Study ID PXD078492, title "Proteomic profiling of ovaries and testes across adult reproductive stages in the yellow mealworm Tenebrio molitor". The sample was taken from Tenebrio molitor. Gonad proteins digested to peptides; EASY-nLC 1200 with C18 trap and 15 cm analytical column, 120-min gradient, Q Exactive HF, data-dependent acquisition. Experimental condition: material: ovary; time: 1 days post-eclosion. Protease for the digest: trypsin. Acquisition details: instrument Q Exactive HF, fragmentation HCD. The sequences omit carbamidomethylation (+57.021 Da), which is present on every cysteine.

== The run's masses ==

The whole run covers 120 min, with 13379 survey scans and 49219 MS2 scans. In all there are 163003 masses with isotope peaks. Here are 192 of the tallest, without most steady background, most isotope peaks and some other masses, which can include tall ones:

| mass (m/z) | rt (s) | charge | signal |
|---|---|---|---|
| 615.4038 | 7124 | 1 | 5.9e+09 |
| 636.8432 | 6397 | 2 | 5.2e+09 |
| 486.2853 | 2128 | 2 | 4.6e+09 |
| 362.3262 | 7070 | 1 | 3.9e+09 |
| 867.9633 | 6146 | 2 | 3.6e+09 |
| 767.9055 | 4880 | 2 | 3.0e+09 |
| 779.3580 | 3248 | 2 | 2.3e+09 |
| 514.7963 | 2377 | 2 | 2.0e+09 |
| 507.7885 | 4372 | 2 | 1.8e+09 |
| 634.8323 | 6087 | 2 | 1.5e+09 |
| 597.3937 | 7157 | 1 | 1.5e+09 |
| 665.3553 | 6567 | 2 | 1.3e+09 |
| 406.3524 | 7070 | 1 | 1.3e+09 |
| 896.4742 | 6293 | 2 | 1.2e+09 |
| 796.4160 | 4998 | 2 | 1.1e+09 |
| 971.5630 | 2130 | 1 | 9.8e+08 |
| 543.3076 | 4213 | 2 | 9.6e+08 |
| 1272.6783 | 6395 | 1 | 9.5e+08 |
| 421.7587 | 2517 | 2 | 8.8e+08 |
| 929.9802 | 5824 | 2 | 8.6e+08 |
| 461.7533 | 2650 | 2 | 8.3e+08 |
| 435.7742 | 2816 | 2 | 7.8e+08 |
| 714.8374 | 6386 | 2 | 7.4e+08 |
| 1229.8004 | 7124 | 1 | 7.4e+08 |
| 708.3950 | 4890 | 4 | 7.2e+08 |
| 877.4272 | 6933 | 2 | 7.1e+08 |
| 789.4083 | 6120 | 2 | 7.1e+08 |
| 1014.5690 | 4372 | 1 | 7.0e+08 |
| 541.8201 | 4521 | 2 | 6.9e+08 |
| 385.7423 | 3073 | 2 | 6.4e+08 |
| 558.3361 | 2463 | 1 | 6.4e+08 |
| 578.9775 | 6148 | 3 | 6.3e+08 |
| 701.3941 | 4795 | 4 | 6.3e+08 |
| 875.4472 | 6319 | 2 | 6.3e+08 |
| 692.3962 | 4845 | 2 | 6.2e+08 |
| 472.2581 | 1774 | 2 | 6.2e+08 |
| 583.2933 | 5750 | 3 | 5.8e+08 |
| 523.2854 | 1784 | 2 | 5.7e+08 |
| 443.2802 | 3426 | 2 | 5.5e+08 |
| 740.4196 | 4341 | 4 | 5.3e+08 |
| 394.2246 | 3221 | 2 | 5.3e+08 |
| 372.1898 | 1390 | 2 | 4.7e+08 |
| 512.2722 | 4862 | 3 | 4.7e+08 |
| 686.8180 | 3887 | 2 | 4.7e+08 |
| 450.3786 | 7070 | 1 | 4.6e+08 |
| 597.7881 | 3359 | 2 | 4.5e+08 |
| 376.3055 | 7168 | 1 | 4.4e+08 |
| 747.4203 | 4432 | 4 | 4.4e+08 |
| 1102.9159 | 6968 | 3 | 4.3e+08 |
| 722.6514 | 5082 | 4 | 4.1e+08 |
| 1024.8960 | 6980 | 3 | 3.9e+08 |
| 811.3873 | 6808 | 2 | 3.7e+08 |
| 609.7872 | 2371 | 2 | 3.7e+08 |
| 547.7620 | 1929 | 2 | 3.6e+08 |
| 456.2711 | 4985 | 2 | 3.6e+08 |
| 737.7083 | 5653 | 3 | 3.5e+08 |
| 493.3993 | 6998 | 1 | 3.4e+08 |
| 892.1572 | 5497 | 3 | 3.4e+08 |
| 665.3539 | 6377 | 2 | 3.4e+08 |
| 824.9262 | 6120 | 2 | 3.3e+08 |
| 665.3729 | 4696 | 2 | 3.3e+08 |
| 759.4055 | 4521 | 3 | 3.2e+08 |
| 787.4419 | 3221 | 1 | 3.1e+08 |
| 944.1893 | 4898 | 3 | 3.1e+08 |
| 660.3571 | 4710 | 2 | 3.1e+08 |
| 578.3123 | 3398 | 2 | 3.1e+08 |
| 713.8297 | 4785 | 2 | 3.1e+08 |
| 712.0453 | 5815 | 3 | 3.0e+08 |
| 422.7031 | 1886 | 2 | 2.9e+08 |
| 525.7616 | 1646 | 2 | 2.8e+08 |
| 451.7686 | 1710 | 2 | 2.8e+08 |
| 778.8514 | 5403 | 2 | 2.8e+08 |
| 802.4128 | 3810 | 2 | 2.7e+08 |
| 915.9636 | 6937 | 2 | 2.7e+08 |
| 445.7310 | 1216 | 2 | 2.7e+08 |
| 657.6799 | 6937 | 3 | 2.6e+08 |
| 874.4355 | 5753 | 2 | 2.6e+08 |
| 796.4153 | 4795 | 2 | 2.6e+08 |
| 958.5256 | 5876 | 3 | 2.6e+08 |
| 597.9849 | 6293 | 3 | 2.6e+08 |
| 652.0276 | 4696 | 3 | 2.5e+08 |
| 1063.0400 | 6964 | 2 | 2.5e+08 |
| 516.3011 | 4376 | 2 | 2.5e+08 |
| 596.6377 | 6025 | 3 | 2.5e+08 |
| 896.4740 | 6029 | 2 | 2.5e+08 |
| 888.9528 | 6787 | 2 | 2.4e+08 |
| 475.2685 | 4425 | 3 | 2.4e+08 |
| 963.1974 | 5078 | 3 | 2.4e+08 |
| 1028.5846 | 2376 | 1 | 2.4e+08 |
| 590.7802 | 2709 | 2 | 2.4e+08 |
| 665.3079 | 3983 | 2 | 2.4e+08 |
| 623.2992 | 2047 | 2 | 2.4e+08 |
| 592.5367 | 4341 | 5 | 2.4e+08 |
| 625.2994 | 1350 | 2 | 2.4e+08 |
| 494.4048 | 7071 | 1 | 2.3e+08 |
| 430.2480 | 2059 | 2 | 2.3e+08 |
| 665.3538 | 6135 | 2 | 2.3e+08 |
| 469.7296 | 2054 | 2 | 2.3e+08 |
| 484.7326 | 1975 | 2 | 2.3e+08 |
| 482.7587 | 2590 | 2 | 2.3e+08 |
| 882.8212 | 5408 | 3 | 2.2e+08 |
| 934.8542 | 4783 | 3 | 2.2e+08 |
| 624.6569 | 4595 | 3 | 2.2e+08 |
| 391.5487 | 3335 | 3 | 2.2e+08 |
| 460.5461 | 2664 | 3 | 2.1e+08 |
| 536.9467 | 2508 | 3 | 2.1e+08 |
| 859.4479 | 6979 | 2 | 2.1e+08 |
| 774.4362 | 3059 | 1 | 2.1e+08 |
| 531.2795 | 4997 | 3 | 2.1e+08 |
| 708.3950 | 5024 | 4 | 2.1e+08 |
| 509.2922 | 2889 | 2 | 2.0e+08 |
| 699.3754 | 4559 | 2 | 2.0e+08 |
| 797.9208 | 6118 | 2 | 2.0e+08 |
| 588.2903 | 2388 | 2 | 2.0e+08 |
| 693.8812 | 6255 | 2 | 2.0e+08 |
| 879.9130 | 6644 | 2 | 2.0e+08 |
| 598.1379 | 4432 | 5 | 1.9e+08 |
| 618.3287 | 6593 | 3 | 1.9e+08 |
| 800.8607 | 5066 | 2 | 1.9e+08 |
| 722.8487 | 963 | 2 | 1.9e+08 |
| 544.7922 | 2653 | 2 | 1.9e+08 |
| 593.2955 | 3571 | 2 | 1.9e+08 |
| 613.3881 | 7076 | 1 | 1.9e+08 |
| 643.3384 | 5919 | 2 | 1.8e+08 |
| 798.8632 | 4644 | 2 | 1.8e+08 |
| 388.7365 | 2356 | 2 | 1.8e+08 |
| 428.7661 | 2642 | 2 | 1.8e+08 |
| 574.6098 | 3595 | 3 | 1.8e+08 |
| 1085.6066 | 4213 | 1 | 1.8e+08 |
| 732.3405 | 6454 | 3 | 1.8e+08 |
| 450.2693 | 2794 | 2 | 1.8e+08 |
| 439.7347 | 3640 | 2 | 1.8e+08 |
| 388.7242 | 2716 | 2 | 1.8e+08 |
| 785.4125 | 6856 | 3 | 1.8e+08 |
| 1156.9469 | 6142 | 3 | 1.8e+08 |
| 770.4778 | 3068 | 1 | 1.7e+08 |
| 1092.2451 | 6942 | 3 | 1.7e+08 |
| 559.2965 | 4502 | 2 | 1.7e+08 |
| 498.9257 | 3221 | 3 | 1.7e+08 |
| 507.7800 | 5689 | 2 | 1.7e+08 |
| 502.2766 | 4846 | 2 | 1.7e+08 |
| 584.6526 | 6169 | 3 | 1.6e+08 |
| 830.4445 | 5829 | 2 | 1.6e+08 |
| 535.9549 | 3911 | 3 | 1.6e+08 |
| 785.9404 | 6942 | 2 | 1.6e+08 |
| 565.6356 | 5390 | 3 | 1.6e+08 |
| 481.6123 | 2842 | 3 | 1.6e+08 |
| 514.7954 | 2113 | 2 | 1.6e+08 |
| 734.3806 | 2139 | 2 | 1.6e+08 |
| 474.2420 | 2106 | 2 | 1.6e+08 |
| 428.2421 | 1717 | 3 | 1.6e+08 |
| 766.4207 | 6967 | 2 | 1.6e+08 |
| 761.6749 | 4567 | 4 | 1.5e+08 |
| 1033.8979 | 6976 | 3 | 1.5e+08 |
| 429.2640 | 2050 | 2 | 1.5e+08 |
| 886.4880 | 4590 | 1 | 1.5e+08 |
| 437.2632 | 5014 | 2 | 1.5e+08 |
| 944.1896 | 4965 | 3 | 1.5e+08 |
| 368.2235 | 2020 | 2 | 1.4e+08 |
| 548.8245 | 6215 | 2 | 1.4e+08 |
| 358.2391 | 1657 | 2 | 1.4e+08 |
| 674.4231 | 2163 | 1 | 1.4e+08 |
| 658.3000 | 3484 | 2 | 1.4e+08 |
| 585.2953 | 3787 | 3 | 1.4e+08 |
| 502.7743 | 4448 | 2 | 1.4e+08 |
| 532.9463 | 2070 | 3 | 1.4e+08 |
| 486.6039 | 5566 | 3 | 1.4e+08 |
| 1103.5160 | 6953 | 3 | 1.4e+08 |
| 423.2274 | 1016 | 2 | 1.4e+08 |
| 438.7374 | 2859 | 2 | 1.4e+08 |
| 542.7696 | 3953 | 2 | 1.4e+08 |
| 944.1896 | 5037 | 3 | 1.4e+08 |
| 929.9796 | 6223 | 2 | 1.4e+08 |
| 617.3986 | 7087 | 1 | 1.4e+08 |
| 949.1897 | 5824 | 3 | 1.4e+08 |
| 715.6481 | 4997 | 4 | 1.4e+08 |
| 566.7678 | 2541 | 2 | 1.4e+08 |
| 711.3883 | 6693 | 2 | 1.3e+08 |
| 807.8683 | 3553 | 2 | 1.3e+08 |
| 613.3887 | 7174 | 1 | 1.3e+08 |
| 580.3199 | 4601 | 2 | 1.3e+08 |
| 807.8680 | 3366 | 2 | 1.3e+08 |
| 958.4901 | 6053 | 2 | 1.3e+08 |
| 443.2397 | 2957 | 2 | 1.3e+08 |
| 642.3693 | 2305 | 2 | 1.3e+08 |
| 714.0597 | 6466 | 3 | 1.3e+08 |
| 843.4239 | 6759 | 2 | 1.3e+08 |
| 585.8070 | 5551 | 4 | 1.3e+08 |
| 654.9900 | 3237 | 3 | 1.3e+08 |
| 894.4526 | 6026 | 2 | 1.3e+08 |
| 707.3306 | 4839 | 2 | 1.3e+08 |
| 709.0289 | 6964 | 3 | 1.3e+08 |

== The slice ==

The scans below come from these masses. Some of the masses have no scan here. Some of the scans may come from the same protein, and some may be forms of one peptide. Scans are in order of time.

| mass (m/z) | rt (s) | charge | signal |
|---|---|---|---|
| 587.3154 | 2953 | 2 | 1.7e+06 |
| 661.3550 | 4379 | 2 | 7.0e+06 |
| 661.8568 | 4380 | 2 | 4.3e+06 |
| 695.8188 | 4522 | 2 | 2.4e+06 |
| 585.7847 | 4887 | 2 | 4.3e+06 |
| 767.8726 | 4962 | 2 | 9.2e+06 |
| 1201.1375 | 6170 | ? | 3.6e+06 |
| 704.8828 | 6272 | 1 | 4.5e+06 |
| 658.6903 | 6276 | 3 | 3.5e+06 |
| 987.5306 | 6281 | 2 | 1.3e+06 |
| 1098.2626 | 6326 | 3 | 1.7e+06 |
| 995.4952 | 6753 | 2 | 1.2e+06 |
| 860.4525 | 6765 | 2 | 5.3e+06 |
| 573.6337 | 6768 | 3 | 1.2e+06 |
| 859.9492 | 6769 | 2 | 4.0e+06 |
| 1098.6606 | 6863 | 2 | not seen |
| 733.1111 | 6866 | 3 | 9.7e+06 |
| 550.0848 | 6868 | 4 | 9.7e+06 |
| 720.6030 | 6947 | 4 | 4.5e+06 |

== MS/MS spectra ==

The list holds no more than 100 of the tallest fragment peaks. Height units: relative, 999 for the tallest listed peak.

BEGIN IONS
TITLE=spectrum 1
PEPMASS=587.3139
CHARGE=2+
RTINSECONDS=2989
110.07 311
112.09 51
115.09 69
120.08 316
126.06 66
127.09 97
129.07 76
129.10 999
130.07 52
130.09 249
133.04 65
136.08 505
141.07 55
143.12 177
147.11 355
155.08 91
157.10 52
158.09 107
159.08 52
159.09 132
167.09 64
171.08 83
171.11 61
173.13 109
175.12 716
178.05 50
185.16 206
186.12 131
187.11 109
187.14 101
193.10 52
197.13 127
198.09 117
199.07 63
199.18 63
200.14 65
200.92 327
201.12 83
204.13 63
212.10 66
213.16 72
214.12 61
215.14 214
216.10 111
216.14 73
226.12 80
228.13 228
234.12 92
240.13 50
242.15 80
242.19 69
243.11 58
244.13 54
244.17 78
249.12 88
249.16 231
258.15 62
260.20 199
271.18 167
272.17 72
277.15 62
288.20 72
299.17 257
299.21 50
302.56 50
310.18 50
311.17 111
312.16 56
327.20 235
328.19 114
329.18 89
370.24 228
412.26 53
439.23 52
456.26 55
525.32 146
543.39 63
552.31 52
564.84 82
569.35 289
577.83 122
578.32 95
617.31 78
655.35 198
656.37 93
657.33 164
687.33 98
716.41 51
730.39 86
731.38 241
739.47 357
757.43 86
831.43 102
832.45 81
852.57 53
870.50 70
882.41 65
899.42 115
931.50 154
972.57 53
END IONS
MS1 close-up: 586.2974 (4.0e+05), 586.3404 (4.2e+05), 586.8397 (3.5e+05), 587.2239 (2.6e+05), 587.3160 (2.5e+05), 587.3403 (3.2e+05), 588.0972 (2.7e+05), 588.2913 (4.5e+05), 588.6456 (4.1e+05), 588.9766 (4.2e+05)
Proposed peptide: ELSLSNNQIR
ID confidence: 90%
Protein: Probable hydroxyacid-oxoacid transhydrogenase, mitochondrial (GEV33_005195, A0A8J6LF28)
Interpreted peaks: 112.09 = R-NH3 immonium; 158.09 = y(1)-NH3; 175.12 = y(1); 215.14 = a(2); 271.18 = y(2)-NH3; 288.20 = y(2); 312.16 = b(3)-H2O; 578.32 = parent-H2O²⁺; 731.38 = y(6); 931.50 = y(8)

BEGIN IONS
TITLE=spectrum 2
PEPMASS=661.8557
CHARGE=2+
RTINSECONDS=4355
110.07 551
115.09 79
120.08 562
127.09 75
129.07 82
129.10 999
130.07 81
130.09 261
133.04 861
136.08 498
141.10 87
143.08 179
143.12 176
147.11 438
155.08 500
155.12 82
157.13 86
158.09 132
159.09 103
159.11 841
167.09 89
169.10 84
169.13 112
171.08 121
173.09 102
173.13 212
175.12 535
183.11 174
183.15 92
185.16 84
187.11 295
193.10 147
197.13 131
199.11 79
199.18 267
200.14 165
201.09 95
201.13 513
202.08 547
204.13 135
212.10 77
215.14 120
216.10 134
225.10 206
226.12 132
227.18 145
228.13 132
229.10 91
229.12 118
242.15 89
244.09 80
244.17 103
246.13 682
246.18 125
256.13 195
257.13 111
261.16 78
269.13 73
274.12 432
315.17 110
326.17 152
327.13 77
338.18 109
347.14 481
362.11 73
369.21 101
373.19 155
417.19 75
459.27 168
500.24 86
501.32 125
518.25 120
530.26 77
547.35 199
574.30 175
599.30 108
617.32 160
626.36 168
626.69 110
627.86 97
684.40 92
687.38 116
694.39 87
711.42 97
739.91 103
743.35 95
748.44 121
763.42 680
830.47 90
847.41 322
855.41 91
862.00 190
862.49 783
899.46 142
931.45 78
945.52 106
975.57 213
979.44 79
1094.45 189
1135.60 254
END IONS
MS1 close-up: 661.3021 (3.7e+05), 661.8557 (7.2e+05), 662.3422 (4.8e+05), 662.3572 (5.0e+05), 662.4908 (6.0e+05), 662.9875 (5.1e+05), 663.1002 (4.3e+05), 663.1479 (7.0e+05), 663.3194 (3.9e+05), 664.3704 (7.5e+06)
Proposed peptide: SVCLVTDSTLVK with an M+1 precursor
ID confidence: 99%
Protein: Probable hydroxyacid-oxoacid transhydrogenase, mitochondrial (GEV33_005195, A0A8J6LF28)
Interpreted peaks: 129.10 = y(1)-H2O; 130.09 = y(1)-NH3; 133.04 = C(cam) immonium; 147.11 = y(1); 159.11 = a(2); 169.10 = b(2)-H2O; 187.11 = b(2); 246.18 = y(2); 347.14 = b(3); 373.19 = internal VCL; 547.35 = y(5); 763.42 = y(7); 862.49 = y(8); 975.57 = y(9); 1135.60 = y(10)

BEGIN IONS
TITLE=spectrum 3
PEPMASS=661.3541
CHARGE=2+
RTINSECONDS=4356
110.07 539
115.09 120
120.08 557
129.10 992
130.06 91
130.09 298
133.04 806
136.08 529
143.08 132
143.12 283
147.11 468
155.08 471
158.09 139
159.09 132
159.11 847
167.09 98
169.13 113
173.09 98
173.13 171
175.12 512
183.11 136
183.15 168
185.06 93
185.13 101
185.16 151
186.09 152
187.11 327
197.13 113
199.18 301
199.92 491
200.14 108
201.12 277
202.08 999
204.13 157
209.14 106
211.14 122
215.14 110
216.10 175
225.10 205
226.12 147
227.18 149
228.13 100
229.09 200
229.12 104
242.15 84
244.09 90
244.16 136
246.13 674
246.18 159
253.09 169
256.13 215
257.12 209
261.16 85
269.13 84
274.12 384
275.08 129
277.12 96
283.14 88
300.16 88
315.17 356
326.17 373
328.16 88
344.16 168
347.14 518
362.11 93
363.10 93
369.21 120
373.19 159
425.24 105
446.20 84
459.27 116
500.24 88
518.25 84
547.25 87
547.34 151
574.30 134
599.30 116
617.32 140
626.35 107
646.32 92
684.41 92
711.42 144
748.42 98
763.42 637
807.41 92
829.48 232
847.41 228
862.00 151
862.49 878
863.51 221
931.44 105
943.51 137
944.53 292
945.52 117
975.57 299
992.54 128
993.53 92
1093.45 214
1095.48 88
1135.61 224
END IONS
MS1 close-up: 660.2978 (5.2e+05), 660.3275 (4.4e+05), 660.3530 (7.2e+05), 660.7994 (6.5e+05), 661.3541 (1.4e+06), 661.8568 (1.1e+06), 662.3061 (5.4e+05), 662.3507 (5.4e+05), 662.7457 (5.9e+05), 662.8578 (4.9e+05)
Proposed peptide: SVCLVTDSTLVK
ID confidence: 99%
Protein: Probable hydroxyacid-oxoacid transhydrogenase, mitochondrial (GEV33_005195, A0A8J6LF28)
Interpreted peaks: 129.10 = y(1)-H2O; 130.09 = y(1)-NH3; 133.04 = C(cam) immonium; 147.11 = y(1); 159.11 = a(2); 187.11 = b(2); 246.18 = y(2); 347.14 = b(3); 373.19 = internal VCL; 547.34 = y(5); 763.42 = y(7); 862.49 = y(8); 975.57 = y(9); 1135.61 = y(10)
Further peaks fit a co-eluting peptide: AANAYGEIVNAVK/2 at m/z 660.35, with 143.08 = b(2); 257.12 = b(3); 328.16 = b(4); 829.48 = y(8); 992.54 = y(9)

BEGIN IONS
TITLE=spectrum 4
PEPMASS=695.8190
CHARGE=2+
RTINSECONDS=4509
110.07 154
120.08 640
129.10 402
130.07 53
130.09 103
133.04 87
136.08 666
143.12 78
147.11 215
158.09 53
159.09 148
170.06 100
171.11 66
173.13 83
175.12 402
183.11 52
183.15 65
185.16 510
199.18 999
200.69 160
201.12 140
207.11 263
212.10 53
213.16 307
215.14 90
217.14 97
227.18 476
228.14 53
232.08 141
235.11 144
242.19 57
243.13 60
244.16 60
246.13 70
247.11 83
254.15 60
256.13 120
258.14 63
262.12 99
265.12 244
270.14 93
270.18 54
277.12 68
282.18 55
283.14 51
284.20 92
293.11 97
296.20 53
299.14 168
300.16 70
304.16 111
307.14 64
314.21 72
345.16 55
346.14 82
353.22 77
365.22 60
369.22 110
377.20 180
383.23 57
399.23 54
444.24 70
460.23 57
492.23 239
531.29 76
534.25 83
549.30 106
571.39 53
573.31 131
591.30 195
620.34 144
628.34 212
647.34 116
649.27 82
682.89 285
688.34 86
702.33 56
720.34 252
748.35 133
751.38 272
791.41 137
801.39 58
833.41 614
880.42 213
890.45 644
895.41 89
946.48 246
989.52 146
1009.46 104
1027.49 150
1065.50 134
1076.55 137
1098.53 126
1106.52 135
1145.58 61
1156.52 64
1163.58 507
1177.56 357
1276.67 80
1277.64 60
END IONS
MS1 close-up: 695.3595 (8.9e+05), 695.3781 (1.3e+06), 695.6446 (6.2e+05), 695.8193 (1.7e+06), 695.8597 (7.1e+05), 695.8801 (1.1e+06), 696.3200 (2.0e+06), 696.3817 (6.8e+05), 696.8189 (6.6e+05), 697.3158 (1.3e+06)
Proposed peptide: EYAFEMASSTVR
ID confidence: 99%
Protein: Probable hydroxyacid-oxoacid transhydrogenase, mitochondrial (GEV33_005195, A0A8J6LF28)
Interpreted peaks: 120.08 = F immonium; 136.08 = Y immonium; 158.09 = y(1)-NH3; 175.12 = y(1); 265.12 = a(2); 293.11 = b(2); 346.14 = b(3)-H2O; 531.29 = y(5)-H2O; 549.30 = y(5); 620.34 = y(6); 751.38 = y(7); 880.42 = y(8); 1027.49 = y(9); 1098.53 = y(10)
Further peaks fit a co-eluting peptide: ILSSVGIEVDTEK/2 at m/z 695.38, with 147.11 = y(1); 227.18 = b(2); 314.21 = b(3); 377.20 = y(3); 492.23 = y(4); 591.30 = y(5); 720.34 = y(6); 890.45 = y(8); 989.52 = y(9); 1076.55 = y(10); 1163.58 = y(11); 1276.67 = y(12)

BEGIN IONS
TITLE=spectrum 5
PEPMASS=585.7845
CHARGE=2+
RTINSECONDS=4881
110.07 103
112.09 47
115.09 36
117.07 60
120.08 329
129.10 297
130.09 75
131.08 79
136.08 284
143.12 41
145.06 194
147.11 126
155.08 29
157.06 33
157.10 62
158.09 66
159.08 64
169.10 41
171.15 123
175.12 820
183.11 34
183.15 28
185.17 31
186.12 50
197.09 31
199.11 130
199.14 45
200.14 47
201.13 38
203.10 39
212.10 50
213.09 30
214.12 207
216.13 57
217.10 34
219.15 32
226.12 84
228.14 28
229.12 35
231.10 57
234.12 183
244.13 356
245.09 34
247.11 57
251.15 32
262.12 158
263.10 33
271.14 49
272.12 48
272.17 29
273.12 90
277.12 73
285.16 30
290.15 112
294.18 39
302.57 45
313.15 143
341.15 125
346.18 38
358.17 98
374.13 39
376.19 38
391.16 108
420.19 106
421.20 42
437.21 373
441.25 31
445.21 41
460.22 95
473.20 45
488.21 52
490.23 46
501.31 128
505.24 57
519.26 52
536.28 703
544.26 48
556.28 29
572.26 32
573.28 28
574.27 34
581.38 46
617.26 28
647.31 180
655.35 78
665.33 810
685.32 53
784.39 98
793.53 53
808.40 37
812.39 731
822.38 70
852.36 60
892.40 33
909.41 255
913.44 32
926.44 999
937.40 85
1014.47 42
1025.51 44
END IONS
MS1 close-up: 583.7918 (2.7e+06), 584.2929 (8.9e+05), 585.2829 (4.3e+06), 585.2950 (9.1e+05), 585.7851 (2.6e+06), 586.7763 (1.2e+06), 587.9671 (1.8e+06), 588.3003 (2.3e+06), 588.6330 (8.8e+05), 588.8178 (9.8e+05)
Proposed peptide: SGVNFEVFDR with an M+1 precursor
ID confidence: 99%
Protein: Probable hydroxyacid-oxoacid transhydrogenase, mitochondrial (GEV33_005195, A0A8J6LF28)
Interpreted peaks: 112.09 = R-NH3 immonium; 117.07 = a(2); 120.08 = F immonium; 129.10 = internal GV-CO; 145.06 = b(2); 157.10 = internal GV; 158.09 = y(1)-NH3; 175.12 = y(1); 186.12 = internal VN-CO; 201.13 = internal EV-CO; 214.12 = internal VN; 216.13 = a(3); 226.12 = b(3)-H2O; 229.12 = internal EV; 234.12 = internal NF-CO; 244.13 = b(3); 262.12 = internal NF; 263.10 = internal FD; 271.14 = internal GVN; 273.12 = y(2)-NH3; 277.12 = internal FE; 290.15 = y(2); 341.15 = b(4)-NH3; 358.17 = b(4); 376.19 = internal FEV; 391.16 = internal NFE; 420.19 = y(3)-NH3; 437.21 = y(3); 488.21 = b(5)-NH3; 490.23 = internal VNFE; 505.24 = b(5); 519.26 = y(4)-NH3; 536.28 = y(4); 647.31 = y(5)-H2O; 665.33 = y(5); 812.39 = y(6); 909.41 = y(7)-NH3; 926.44 = y(7); 1025.51 = y(8)

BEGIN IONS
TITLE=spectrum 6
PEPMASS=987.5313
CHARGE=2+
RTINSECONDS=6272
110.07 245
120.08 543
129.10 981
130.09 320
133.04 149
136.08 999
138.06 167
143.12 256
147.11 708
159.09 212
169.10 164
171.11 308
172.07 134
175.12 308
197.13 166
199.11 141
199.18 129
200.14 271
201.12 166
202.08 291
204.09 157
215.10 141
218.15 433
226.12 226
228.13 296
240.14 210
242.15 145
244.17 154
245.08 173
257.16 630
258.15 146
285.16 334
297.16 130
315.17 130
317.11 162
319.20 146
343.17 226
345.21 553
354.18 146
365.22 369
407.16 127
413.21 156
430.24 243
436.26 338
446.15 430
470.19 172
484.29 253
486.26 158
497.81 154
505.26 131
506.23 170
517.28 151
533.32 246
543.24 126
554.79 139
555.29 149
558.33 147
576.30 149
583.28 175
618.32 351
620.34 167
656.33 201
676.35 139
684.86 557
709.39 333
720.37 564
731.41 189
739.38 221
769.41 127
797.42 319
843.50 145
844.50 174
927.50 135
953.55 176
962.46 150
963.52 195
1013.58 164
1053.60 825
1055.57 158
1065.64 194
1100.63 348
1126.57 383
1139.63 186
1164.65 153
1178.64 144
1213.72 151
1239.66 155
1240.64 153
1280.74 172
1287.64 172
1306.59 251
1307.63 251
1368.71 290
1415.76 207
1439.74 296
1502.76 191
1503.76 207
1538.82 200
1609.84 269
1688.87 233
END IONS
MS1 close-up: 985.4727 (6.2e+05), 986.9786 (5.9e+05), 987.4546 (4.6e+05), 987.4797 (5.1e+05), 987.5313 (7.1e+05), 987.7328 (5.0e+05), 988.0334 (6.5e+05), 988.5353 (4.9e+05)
Proposed peptide: VRVEPTDESLLEAVAFAK
ID confidence: 99%
Protein: Probable hydroxyacid-oxoacid transhydrogenase, mitochondrial (GEV33_005195, A0A8J6LF28)
Interpreted peaks: 120.08 = F immonium; 129.10 = y(1)-H2O; 130.09 = y(1)-NH3; 147.11 = y(1); 200.14 = y(2)-H2O; 201.12 = y(2)-NH3; 218.15 = y(2); 242.15 = internal AVA; 365.22 = y(3); 436.26 = y(4); 484.29 = b(4); 554.79 = b(10)-H2O²⁺; 555.29 = b(10)-H2O²⁺ iso1; 620.34 = b(11)²⁺; 676.35 = b(12)-NH3²⁺; 684.86 = b(12)²⁺; 720.37 = b(13)²⁺; 797.42 = b(7); 1126.57 = b(10); 1239.66 = b(11); 1368.71 = b(12); 1439.74 = b(13); 1538.82 = b(14); 1609.84 = b(15)

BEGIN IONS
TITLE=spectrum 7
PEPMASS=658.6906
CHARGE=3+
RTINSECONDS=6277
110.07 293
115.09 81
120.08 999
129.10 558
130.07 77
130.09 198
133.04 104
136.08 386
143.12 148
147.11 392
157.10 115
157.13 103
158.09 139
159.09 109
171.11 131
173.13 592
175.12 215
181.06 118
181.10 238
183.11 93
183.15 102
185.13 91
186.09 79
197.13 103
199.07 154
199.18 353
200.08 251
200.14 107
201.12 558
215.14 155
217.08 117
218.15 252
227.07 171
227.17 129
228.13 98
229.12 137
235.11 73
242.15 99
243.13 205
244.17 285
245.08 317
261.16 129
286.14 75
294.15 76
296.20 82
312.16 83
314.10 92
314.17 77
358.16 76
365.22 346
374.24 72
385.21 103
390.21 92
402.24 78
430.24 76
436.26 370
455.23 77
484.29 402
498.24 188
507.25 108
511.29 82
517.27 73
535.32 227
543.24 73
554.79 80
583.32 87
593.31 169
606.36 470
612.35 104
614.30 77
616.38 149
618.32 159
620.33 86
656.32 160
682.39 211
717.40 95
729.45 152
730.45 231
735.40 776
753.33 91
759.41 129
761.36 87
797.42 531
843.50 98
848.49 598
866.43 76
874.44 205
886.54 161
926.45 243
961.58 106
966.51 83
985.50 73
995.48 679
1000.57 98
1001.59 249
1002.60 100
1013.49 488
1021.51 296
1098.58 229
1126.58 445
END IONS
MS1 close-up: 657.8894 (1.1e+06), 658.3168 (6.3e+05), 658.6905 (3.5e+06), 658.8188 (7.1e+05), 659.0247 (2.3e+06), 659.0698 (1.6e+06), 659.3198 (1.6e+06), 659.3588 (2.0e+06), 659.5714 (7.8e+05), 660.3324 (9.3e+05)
The same neutral mass as scan 6, at another charge and at about the same time. The peaks in common include scan 6's b(4), b(7), b(10), b(11)²⁺, y(1), y(2), y(3) and y(4).
Proposed peptide: VRVEPTDESLLEAVAFAK
ID confidence: 99%
Protein: Probable hydroxyacid-oxoacid transhydrogenase, mitochondrial (GEV33_005195, A0A8J6LF28)
Interpreted peaks: 120.08 = b(2)-NH3²⁺; 129.10 = y(1)-H2O; 130.09 = y(1)-NH3; 143.12 = internal AV-CO; 147.11 = y(1); 171.11 = internal AV; 183.11 = y(3)²⁺; 199.07 = internal TD-H2O; 199.18 = internal LL-CO; 200.14 = y(2)-H2O; 201.12 = y(2)-NH3; 215.14 = internal LE-CO; 217.08 = internal TD; 218.15 = y(2); 227.07 = internal DE-H2O; 227.17 = internal LL; 229.12 = internal VE; 242.15 = internal AVA; 243.13 = internal LE; 245.08 = internal DE; 314.17 = internal LEA; 365.22 = y(3); 390.21 = b(7)-H2O²⁺; 436.26 = y(4); 484.29 = b(4); 498.24 = b(9)-H2O²⁺; 507.25 = b(9)²⁺; 535.32 = y(5); 554.79 = b(10)-H2O²⁺; 606.36 = y(6); 620.33 = b(11)²⁺; 682.39 = b(6); 735.40 = y(7); 797.42 = b(7); 848.49 = y(8); 926.45 = b(8); 961.58 = y(9); 995.48 = b(9)-H2O; 1013.49 = b(9); 1098.58 = a(10); 1126.58 = b(10)

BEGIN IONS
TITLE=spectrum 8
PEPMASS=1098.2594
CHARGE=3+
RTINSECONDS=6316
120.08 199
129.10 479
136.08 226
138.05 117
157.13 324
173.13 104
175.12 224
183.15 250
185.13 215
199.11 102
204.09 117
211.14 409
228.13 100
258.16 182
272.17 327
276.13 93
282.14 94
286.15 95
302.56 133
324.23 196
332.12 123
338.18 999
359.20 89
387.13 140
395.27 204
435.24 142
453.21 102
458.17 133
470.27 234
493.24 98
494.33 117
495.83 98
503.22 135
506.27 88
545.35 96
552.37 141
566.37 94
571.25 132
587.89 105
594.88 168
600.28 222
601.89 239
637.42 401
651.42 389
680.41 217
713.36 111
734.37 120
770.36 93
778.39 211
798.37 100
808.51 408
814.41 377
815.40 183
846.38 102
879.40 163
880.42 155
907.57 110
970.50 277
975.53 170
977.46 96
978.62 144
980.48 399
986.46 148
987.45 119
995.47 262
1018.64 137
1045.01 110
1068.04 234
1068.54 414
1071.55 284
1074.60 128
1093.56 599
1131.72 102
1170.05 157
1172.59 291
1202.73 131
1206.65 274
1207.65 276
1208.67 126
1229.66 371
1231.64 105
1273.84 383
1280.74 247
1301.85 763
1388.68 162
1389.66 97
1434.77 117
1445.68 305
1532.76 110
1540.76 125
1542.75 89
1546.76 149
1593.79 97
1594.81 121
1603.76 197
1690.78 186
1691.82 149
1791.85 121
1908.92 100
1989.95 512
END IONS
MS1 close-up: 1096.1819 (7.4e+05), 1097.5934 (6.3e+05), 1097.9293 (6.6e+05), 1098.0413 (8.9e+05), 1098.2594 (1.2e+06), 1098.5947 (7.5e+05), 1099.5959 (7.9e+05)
Proposed peptide: AIERPLKPLIAVPTTSGTGSETTGVTIFDYR with an M+2 precursor
ID confidence: 99%
Protein: Probable hydroxyacid-oxoacid transhydrogenase, mitochondrial (GEV33_005195, A0A8J6LF28)
Interpreted peaks: 120.08 = F immonium; 136.08 = Y immonium; 157.13 = a(2); 175.12 = y(1); 183.15 = internal PL-CO; 185.13 = b(2); 199.11 = internal PT; 211.14 = internal PL; 324.23 = internal PLI; 338.18 = y(2); 395.27 = internal PLIA; 453.21 = y(3); 470.27 = b(4); 494.33 = internal PLIAV; 566.37 = b(10)²⁺; 600.28 = y(4); 601.89 = b(11)²⁺; 651.42 = b(12)²⁺; 680.41 = b(6); 713.36 = y(5); 808.51 = b(7); 814.41 = y(6); 970.50 = y(8); 986.46 = y(19)-H2O²⁺; 995.47 = y(19)²⁺; 1018.64 = b(9); 1045.01 = y(20)²⁺; 1071.55 = y(9); 1131.72 = b(10); 1172.59 = y(10); 1273.84 = a(12); 1301.85 = b(12); 1388.68 = y(12); 1445.68 = y(13); 1546.76 = y(14); 1603.76 = y(15); 1690.78 = y(16); 1791.85 = y(17); 1989.95 = y(19)

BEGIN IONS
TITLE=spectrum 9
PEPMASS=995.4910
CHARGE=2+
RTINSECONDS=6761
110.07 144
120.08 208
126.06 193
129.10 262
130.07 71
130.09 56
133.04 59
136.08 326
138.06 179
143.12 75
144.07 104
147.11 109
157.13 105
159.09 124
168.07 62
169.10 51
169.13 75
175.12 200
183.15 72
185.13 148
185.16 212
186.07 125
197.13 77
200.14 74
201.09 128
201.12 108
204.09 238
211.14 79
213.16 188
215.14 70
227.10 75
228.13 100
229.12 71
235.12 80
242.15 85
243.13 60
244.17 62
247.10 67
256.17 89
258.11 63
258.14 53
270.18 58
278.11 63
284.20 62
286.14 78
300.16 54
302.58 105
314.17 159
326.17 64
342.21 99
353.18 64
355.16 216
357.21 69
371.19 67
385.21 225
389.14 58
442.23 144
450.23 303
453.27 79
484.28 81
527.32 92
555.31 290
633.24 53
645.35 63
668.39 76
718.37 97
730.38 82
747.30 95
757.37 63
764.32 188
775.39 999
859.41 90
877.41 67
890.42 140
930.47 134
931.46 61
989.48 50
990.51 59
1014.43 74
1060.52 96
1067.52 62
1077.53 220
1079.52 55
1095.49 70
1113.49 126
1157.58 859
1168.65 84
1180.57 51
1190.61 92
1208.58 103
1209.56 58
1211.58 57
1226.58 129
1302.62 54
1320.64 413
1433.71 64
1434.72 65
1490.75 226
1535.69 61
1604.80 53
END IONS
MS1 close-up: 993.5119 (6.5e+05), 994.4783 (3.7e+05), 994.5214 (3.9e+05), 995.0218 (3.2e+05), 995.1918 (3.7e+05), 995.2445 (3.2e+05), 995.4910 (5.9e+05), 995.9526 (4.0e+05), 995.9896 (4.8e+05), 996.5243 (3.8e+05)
Proposed peptide: LVELDDDIFAENVNLDR
ID confidence: 90%
Protein: Probable hydroxyacid-oxoacid transhydrogenase, mitochondrial (GEV33_005195, A0A8J6LF28)
Interpreted peaks: 120.08 = F immonium; 175.12 = y(1); 185.16 = a(2); 213.16 = b(2); 342.21 = b(3); 730.38 = y(6); 859.41 = y(7); 930.47 = y(8); 1060.52 = b(9); 1077.53 = y(9); 1190.61 = y(10); 1535.69 = y(13)
Further peaks fit a co-eluting peptide: AIAELGIYPAVDPLDSTSR/2 at m/z 994.52, with 185.13 = b(2); 256.17 = b(3); 385.21 = b(4); 450.23 = y(4); 555.31 = b(6); 775.39 = y(7); 890.42 = y(8); 989.48 = y(9); 1157.58 = y(11); 1320.64 = y(12); 1490.75 = y(14)

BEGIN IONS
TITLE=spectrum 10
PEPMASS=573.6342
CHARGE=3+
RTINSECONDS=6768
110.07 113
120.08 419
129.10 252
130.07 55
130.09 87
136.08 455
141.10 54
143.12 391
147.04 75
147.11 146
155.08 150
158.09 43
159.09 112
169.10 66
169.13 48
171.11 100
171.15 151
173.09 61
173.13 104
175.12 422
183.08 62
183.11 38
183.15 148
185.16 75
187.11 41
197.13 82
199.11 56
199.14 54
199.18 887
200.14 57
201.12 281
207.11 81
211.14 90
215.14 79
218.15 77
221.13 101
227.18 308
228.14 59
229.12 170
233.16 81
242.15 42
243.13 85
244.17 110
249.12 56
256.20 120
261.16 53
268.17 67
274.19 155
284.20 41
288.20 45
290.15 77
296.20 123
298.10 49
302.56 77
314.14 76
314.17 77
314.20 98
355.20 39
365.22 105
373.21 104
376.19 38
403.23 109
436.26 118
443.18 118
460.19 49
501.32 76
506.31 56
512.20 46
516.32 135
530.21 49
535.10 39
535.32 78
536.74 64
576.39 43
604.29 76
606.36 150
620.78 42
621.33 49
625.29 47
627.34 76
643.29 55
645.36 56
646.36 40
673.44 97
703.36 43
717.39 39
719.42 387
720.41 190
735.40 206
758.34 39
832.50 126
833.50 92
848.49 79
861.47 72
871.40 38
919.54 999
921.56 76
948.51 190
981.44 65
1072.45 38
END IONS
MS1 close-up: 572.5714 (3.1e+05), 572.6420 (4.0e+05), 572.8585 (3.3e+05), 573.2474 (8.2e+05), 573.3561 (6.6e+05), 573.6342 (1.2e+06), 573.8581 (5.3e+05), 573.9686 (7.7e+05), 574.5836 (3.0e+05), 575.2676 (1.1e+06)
Against scan 6, the neutral mass is about 255.17 Da lighter. The peaks in common include that scan's y(1), y(2), y(3) and y(4). Moved by the same mass: scan 6's b(4) to 229.12 (b(2) here), b(10) to 871.40 (b(8) here).
Proposed peptide: VEPTDESLLEAVAFAK
ID confidence: 99%
Protein: Probable hydroxyacid-oxoacid transhydrogenase, mitochondrial (GEV33_005195, A0A8J6LF28)
Interpreted peaks: 120.08 = F immonium; 129.10 = y(1)-H2O; 130.09 = y(1)-NH3; 147.11 = y(1); 183.11 = y(3)²⁺; 200.14 = y(2)-H2O; 201.12 = a(2); 218.15 = y(2); 229.12 = b(2); 268.17 = y(5)²⁺; 365.22 = y(3); 436.26 = y(4); 535.32 = y(5); 606.36 = y(6); 717.39 = y(7)-H2O; 735.40 = y(7); 848.49 = y(8); 871.40 = b(8)

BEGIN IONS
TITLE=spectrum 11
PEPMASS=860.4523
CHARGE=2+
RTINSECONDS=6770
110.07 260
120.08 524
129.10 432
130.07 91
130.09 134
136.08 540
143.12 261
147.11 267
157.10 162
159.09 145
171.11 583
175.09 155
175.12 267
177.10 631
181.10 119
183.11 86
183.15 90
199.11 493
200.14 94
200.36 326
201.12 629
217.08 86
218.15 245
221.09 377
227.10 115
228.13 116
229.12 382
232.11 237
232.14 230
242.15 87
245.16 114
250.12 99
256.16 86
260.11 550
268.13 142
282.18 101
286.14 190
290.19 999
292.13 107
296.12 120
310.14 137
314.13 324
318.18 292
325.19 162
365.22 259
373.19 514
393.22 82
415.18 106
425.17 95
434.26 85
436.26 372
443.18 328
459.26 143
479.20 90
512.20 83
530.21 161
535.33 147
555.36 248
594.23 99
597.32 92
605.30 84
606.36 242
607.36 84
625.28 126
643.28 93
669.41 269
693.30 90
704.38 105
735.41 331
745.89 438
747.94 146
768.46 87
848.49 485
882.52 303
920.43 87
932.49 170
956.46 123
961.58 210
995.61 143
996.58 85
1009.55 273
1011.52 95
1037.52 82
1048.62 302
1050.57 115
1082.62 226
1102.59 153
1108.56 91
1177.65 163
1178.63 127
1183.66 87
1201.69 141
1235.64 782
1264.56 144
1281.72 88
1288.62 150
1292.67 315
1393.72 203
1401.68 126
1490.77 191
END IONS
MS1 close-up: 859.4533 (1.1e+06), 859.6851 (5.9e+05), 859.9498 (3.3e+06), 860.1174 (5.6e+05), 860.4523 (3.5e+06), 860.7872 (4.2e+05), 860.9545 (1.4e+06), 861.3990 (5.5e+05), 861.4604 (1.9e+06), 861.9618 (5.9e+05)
Proposed peptide: VEPTDESLLEAVAFAK with an M+1 precursor
ID confidence: 90%
Protein: Probable hydroxyacid-oxoacid transhydrogenase, mitochondrial (GEV33_005195, A0A8J6LF28)
Interpreted peaks: 120.08 = F immonium; 129.10 = y(1)-H2O; 130.09 = y(1)-NH3; 147.11 = y(1); 200.14 = y(2)-H2O; 201.12 = a(2); 218.15 = y(2); 229.12 = b(2); 242.15 = internal AVA; 296.12 = internal PTD-H2O; 314.13 = internal PTD; 318.18 = internal VAF; 365.22 = y(3); 436.26 = y(4); 443.18 = internal EPTD; 530.21 = internal PTDES; 535.33 = y(5); 606.36 = y(6); 735.41 = y(7); 745.89 = y(14)²⁺; 848.49 = y(8); 961.58 = y(9); 1048.62 = y(10); 1177.65 = y(11); 1292.67 = y(12); 1393.72 = y(13); 1490.77 = y(14)

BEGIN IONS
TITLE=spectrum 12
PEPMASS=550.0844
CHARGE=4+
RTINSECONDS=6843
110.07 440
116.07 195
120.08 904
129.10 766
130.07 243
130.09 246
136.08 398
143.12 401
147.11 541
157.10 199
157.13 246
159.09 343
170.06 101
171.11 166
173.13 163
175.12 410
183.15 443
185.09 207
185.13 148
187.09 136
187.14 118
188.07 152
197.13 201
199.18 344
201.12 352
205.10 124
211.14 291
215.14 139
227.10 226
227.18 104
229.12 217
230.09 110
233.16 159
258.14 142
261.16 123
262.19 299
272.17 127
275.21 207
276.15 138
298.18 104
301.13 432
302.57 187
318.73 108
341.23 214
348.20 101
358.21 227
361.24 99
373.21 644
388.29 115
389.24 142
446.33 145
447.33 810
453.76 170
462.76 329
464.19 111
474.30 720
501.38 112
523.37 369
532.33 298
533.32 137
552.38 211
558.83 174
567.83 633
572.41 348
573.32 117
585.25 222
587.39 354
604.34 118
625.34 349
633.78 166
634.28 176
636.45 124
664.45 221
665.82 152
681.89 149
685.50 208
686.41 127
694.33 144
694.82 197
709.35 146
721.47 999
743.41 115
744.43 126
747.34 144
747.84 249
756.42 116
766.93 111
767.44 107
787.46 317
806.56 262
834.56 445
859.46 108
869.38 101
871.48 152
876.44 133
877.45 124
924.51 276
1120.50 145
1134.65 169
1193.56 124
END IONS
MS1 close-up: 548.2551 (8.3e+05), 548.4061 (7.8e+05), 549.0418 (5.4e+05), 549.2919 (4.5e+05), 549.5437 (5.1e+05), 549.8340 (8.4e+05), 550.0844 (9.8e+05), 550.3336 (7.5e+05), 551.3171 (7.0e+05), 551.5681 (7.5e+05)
Proposed peptide: ALRPILGLIDPLHTLSLPEK with an M+1 precursor
ID confidence: 99%
Protein: Probable hydroxyacid-oxoacid transhydrogenase, mitochondrial (GEV33_005195, A0A8J6LF28)
Interpreted peaks: 110.07 = H immonium; 129.10 = y(1)-H2O; 130.09 = y(1)-NH3; 147.11 = y(1); 157.13 = a(2); 185.13 = b(2); 258.14 = y(2)-H2O; 276.15 = y(2); 298.18 = internal SLP; 341.23 = b(3); 348.20 = internal PLH; 361.24 = b(7)²⁺; 373.21 = y(3); 453.76 = y(8)-H2O²⁺; 462.76 = y(8)²⁺; 558.83 = y(10)-H2O²⁺; 567.83 = y(10)²⁺; 573.32 = y(5); 625.34 = y(11)²⁺; 636.45 = a(6); 664.45 = b(6); 681.89 = y(12)²⁺; 686.41 = y(6); 721.47 = b(7); 766.93 = y(14)²⁺; 787.46 = y(7); 806.56 = a(8); 834.56 = b(8); 924.51 = y(8); 1134.65 = y(10)

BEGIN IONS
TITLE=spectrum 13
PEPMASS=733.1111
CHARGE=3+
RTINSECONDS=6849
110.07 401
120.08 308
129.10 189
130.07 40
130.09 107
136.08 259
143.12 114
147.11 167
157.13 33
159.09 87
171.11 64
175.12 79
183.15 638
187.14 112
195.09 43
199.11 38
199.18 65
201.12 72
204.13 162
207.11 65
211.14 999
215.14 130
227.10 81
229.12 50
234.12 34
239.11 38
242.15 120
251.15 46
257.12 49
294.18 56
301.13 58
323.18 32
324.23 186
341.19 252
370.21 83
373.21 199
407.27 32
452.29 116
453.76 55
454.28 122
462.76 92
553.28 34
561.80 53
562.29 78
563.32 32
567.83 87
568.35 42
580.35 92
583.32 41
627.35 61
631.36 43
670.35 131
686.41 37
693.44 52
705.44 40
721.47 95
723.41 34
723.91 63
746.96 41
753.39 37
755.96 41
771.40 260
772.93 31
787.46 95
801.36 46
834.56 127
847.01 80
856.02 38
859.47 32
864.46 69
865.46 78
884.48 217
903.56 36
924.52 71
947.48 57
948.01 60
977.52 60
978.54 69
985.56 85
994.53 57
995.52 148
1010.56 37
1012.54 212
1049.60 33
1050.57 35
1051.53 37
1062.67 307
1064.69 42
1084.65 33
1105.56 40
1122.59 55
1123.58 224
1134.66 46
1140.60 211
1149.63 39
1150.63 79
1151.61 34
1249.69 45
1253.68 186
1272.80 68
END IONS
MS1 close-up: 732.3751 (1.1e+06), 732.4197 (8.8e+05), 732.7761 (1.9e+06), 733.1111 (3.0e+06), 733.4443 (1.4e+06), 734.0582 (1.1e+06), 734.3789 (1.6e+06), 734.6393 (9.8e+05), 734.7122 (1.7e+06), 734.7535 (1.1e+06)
Proposed peptide: ALRPILGLIDPLHTLSLPEK with an M+1 precursor
ID confidence: 99%
Protein: Probable hydroxyacid-oxoacid transhydrogenase, mitochondrial (GEV33_005195, A0A8J6LF28)
Interpreted peaks: 110.07 = H immonium; 129.10 = y(1)-H2O; 130.09 = y(1)-NH3; 147.11 = y(1); 157.13 = a(2); 324.23 = internal PIL; 373.21 = y(3); 453.76 = y(8)-H2O²⁺; 462.76 = y(8)²⁺; 567.83 = y(10)²⁺; 686.41 = y(6); 705.44 = b(13)²⁺; 721.47 = b(7); 746.96 = b(14)-H2O²⁺; 755.96 = b(14)²⁺; 787.46 = y(7); 834.56 = b(8); 847.01 = b(16)-H2O²⁺; 856.02 = b(16)²⁺; 903.56 = b(17)-H2O²⁺; 924.52 = y(8); 1062.67 = b(10); 1134.66 = y(10); 1249.69 = y(11); 1272.80 = b(12)

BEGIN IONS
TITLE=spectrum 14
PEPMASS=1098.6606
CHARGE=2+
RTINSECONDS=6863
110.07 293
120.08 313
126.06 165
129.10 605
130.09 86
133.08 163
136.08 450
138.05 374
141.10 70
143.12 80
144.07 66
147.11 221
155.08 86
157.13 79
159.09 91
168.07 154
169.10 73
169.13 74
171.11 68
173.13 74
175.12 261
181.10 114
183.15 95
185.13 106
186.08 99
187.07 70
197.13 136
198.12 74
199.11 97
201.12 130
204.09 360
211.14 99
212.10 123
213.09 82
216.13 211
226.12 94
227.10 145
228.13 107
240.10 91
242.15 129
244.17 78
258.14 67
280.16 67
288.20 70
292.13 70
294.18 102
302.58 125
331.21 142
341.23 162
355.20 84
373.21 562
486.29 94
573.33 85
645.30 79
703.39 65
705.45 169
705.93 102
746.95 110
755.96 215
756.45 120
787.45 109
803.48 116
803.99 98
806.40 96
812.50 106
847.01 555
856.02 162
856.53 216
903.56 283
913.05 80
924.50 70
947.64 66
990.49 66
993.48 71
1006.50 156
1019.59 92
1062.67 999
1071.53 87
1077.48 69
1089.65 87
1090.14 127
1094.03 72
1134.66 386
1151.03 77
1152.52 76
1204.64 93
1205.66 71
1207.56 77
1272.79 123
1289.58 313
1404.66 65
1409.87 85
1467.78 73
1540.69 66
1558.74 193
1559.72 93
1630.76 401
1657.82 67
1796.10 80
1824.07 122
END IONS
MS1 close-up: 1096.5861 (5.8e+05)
Proposed peptide: ALRPILGLIDPLHTLSLPEK
ID confidence: 99%
Protein: Probable hydroxyacid-oxoacid transhydrogenase, mitochondrial (GEV33_005195, A0A8J6LF28)
Interpreted peaks: 110.07 = H immonium; 129.10 = y(1)-H2O; 130.09 = y(1)-NH3; 147.11 = y(1); 157.13 = a(2); 185.13 = b(2); 258.14 = y(2)-H2O; 341.23 = b(3); 355.20 = y(3)-H2O; 373.21 = y(3); 486.29 = y(4); 573.33 = y(5); 705.45 = b(13)²⁺; 746.95 = b(14)-H2O²⁺; 755.96 = b(14)²⁺; 787.45 = y(7); 803.48 = b(15)-H2O²⁺; 803.99 = b(15)-NH3²⁺; 812.50 = b(15)²⁺; 847.01 = b(16)-H2O²⁺; 856.02 = b(16)²⁺; 856.53 = b(16)²⁺ iso1; 903.56 = b(17)-H2O²⁺; 924.50 = y(8); 947.64 = b(9); 1019.59 = y(9)-H2O; 1062.67 = b(10); 1089.65 = parent-H2O²⁺; 1090.14 = parent-NH3²⁺; 1134.66 = y(10); 1272.79 = b(12); 1409.87 = b(13); 1824.07 = b(17)

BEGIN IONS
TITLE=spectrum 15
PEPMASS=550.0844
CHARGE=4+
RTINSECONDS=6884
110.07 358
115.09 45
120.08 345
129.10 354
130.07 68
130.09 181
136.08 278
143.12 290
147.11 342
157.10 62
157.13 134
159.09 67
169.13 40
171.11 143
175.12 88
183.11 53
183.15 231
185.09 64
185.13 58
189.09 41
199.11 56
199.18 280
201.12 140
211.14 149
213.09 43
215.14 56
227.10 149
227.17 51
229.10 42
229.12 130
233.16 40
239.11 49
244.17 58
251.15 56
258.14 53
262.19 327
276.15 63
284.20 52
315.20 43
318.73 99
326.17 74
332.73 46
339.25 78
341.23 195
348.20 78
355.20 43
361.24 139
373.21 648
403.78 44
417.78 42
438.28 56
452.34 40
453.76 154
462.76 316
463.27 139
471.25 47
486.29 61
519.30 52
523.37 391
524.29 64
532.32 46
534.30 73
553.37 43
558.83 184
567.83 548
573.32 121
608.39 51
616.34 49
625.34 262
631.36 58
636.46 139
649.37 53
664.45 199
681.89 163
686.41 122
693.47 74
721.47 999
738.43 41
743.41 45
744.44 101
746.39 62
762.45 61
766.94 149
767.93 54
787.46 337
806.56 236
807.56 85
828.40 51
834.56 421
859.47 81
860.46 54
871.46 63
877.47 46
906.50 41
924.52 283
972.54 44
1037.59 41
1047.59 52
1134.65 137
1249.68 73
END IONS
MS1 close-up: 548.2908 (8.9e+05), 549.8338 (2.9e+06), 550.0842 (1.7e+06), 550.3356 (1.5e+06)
Proposed peptide: ALRPILGLIDPLHTLSLPEK with an M+1 precursor
ID confidence: 99%
Protein: Probable hydroxyacid-oxoacid transhydrogenase, mitochondrial (GEV33_005195, A0A8J6LF28)
Interpreted peaks: 110.07 = H immonium; 129.10 = y(1)-H2O; 130.09 = y(1)-NH3; 143.12 = internal LG-CO; 147.11 = y(1); 157.13 = a(2); 171.11 = internal LG; 183.11 = internal LS-H2O; 183.15 = internal PI-CO; 185.09 = internal DP-CO; 185.13 = b(2); 199.11 = internal PE-CO; 199.18 = internal IL-CO; 201.12 = internal LS; 211.14 = internal PI; 213.09 = internal DP; 215.14 = internal TL; 227.10 = internal PE; 227.17 = internal IL; 229.12 = internal ID; 239.11 = internal HT; 251.15 = internal LH; 258.14 = y(2)-H2O; 276.15 = y(2); 284.20 = internal ILG; 326.17 = internal IDP; 332.73 = b(6)²⁺; 341.23 = b(3); 348.20 = internal PLH; 355.20 = y(3)-H2O; 361.24 = b(7)²⁺; 373.21 = y(3); 417.78 = b(8)²⁺; 438.28 = b(4); 453.76 = y(8)-H2O²⁺; 462.76 = y(8)²⁺; 486.29 = y(4); 519.30 = y(9)²⁺; 558.83 = y(10)-H2O²⁺; 567.83 = y(10)²⁺; 573.32 = y(5); 616.34 = y(11)-H2O²⁺; 625.34 = y(11)²⁺; 636.46 = a(6); 649.37 = internal PLHTLS; 664.45 = b(6); 681.89 = y(12)²⁺; 686.41 = y(6); 693.47 = a(7); 721.47 = b(7); 738.43 = y(13)²⁺; 766.94 = y(14)²⁺; 787.46 = y(7); 806.56 = a(8); 834.56 = b(8); 906.50 = y(8)-H2O; 924.52 = y(8); 1037.59 = y(9); 1134.65 = y(10); 1249.68 = y(11)

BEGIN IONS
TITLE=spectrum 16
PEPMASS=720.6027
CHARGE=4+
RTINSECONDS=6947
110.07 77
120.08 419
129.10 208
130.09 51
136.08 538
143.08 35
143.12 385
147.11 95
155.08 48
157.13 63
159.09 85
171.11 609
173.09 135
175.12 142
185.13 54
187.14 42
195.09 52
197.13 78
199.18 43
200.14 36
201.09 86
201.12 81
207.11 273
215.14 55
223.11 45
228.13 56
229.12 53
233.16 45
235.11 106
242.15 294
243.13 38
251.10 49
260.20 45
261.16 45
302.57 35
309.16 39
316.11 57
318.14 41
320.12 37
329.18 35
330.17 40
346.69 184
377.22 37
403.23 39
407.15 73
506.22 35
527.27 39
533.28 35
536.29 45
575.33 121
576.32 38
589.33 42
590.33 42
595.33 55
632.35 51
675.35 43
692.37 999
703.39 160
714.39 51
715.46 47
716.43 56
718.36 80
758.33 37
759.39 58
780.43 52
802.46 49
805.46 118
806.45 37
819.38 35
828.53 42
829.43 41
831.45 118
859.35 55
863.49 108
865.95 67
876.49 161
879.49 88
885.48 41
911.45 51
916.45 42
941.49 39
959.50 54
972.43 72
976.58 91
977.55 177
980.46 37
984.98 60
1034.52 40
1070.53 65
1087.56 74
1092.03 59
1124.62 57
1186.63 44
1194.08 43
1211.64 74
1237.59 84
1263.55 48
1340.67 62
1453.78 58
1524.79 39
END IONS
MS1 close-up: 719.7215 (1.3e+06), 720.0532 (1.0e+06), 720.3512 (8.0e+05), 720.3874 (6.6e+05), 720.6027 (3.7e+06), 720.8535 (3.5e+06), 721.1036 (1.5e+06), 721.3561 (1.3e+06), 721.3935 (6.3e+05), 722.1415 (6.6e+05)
Proposed peptide: VAAYSGFDVFCHALESFTAIPYKER with an M+1 precursor
ID confidence: 99%
Protein: Probable hydroxyacid-oxoacid transhydrogenase, mitochondrial (GEV33_005195, A0A8J6LF28)
Interpreted peaks: 110.07 = H immonium; 120.08 = F immonium; 136.08 = Y immonium; 143.08 = internal AA; 143.12 = a(2); 155.08 = internal TA-H2O; 157.13 = internal AL-CO; 171.11 = b(2); 173.09 = internal TA; 175.12 = y(1); 185.13 = internal AL; 207.11 = internal AY-CO; 215.14 = internal LE-CO; 223.11 = internal YS-CO; 235.11 = internal AY; 242.15 = b(3); 243.13 = internal LE; 251.10 = internal YS; 320.12 = internal GFD; 330.17 = internal LES; 346.69 = y(5)²⁺; 403.23 = y(6)²⁺; 595.33 = y(4); 675.35 = y(5)-NH3; 692.37 = y(5); 805.46 = y(6); 831.45 = y(14)²⁺; 876.49 = y(7); 911.45 = y(15)²⁺; 977.55 = y(8); 984.98 = y(16)²⁺; 1034.52 = y(17)²⁺; 1092.03 = y(18)²⁺; 1124.62 = y(9); 1194.08 = y(20)²⁺; 1211.64 = y(10); 1237.59 = y(21)²⁺; 1340.67 = y(11); 1453.78 = y(12); 1524.79 = y(13)

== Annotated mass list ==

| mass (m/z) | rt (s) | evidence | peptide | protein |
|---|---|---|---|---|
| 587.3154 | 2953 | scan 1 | ELSLSNNQIR | Probable hydroxyacid-oxoacid transhydrogenase, mitochondrial (A0A8J6LF28) |
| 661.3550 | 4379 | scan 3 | SVCLVTDSTLVK | Probable hydroxyacid-oxoacid transhydrogenase, mitochondrial (A0A8J6LF28) |
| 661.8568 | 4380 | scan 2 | SVCLVTDSTLVK with an M+1 precursor | Probable hydroxyacid-oxoacid transhydrogenase, mitochondrial (A0A8J6LF28) |
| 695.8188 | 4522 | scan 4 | EYAFEMASSTVR | Probable hydroxyacid-oxoacid transhydrogenase, mitochondrial (A0A8J6LF28) |
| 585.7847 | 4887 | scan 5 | SGVNFEVFDR with an M+1 precursor | Probable hydroxyacid-oxoacid transhydrogenase, mitochondrial (A0A8J6LF28) |
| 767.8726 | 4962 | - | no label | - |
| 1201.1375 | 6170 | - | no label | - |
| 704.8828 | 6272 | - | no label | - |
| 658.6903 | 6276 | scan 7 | VRVEPTDESLLEAVAFAK | Probable hydroxyacid-oxoacid transhydrogenase, mitochondrial (A0A8J6LF28) |
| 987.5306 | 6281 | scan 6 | VRVEPTDESLLEAVAFAK | Probable hydroxyacid-oxoacid transhydrogenase, mitochondrial (A0A8J6LF28) |
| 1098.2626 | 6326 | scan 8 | AIERPLKPLIAVPTTSGTGSETTGVTIFDYR with an M+2 precursor | Probable hydroxyacid-oxoacid transhydrogenase, mitochondrial (A0A8J6LF28) |
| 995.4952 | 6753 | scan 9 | LVELDDDIFAENVNLDR | Probable hydroxyacid-oxoacid transhydrogenase, mitochondrial (A0A8J6LF28) |
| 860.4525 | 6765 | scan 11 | VEPTDESLLEAVAFAK with an M+1 precursor | Probable hydroxyacid-oxoacid transhydrogenase, mitochondrial (A0A8J6LF28) |
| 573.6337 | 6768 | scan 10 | VEPTDESLLEAVAFAK | Probable hydroxyacid-oxoacid transhydrogenase, mitochondrial (A0A8J6LF28) |
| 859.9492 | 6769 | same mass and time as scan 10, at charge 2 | VEPTDESLLEAVAFAK | Probable hydroxyacid-oxoacid transhydrogenase, mitochondrial (A0A8J6LF28) |
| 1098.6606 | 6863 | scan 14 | ALRPILGLIDPLHTLSLPEK | Probable hydroxyacid-oxoacid transhydrogenase, mitochondrial (A0A8J6LF28) |
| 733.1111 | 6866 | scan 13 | ALRPILGLIDPLHTLSLPEK with an M+1 precursor | Probable hydroxyacid-oxoacid transhydrogenase, mitochondrial (A0A8J6LF28) |
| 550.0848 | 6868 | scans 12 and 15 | ALRPILGLIDPLHTLSLPEK with an M+1 precursor | Probable hydroxyacid-oxoacid transhydrogenase, mitochondrial (A0A8J6LF28) |
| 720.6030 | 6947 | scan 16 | VAAYSGFDVFCHALESFTAIPYKER with an M+1 precursor | Probable hydroxyacid-oxoacid transhydrogenase, mitochondrial (A0A8J6LF28) |

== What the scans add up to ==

- Scans 1, 2, 3, 4, 5, 6, 7, 8, 9, 10, 11, 12, 13, 14, 15 and 16: 10 peptides of Probable hydroxyacid-oxoacid transhydrogenase, mitochondrial (GEV33_005195, A0A8J6LF28). These scans cover residues 281-297, 367-376, 695-706, 726-737, 751-778, 824-854 and 866-910 of its 1118 residues.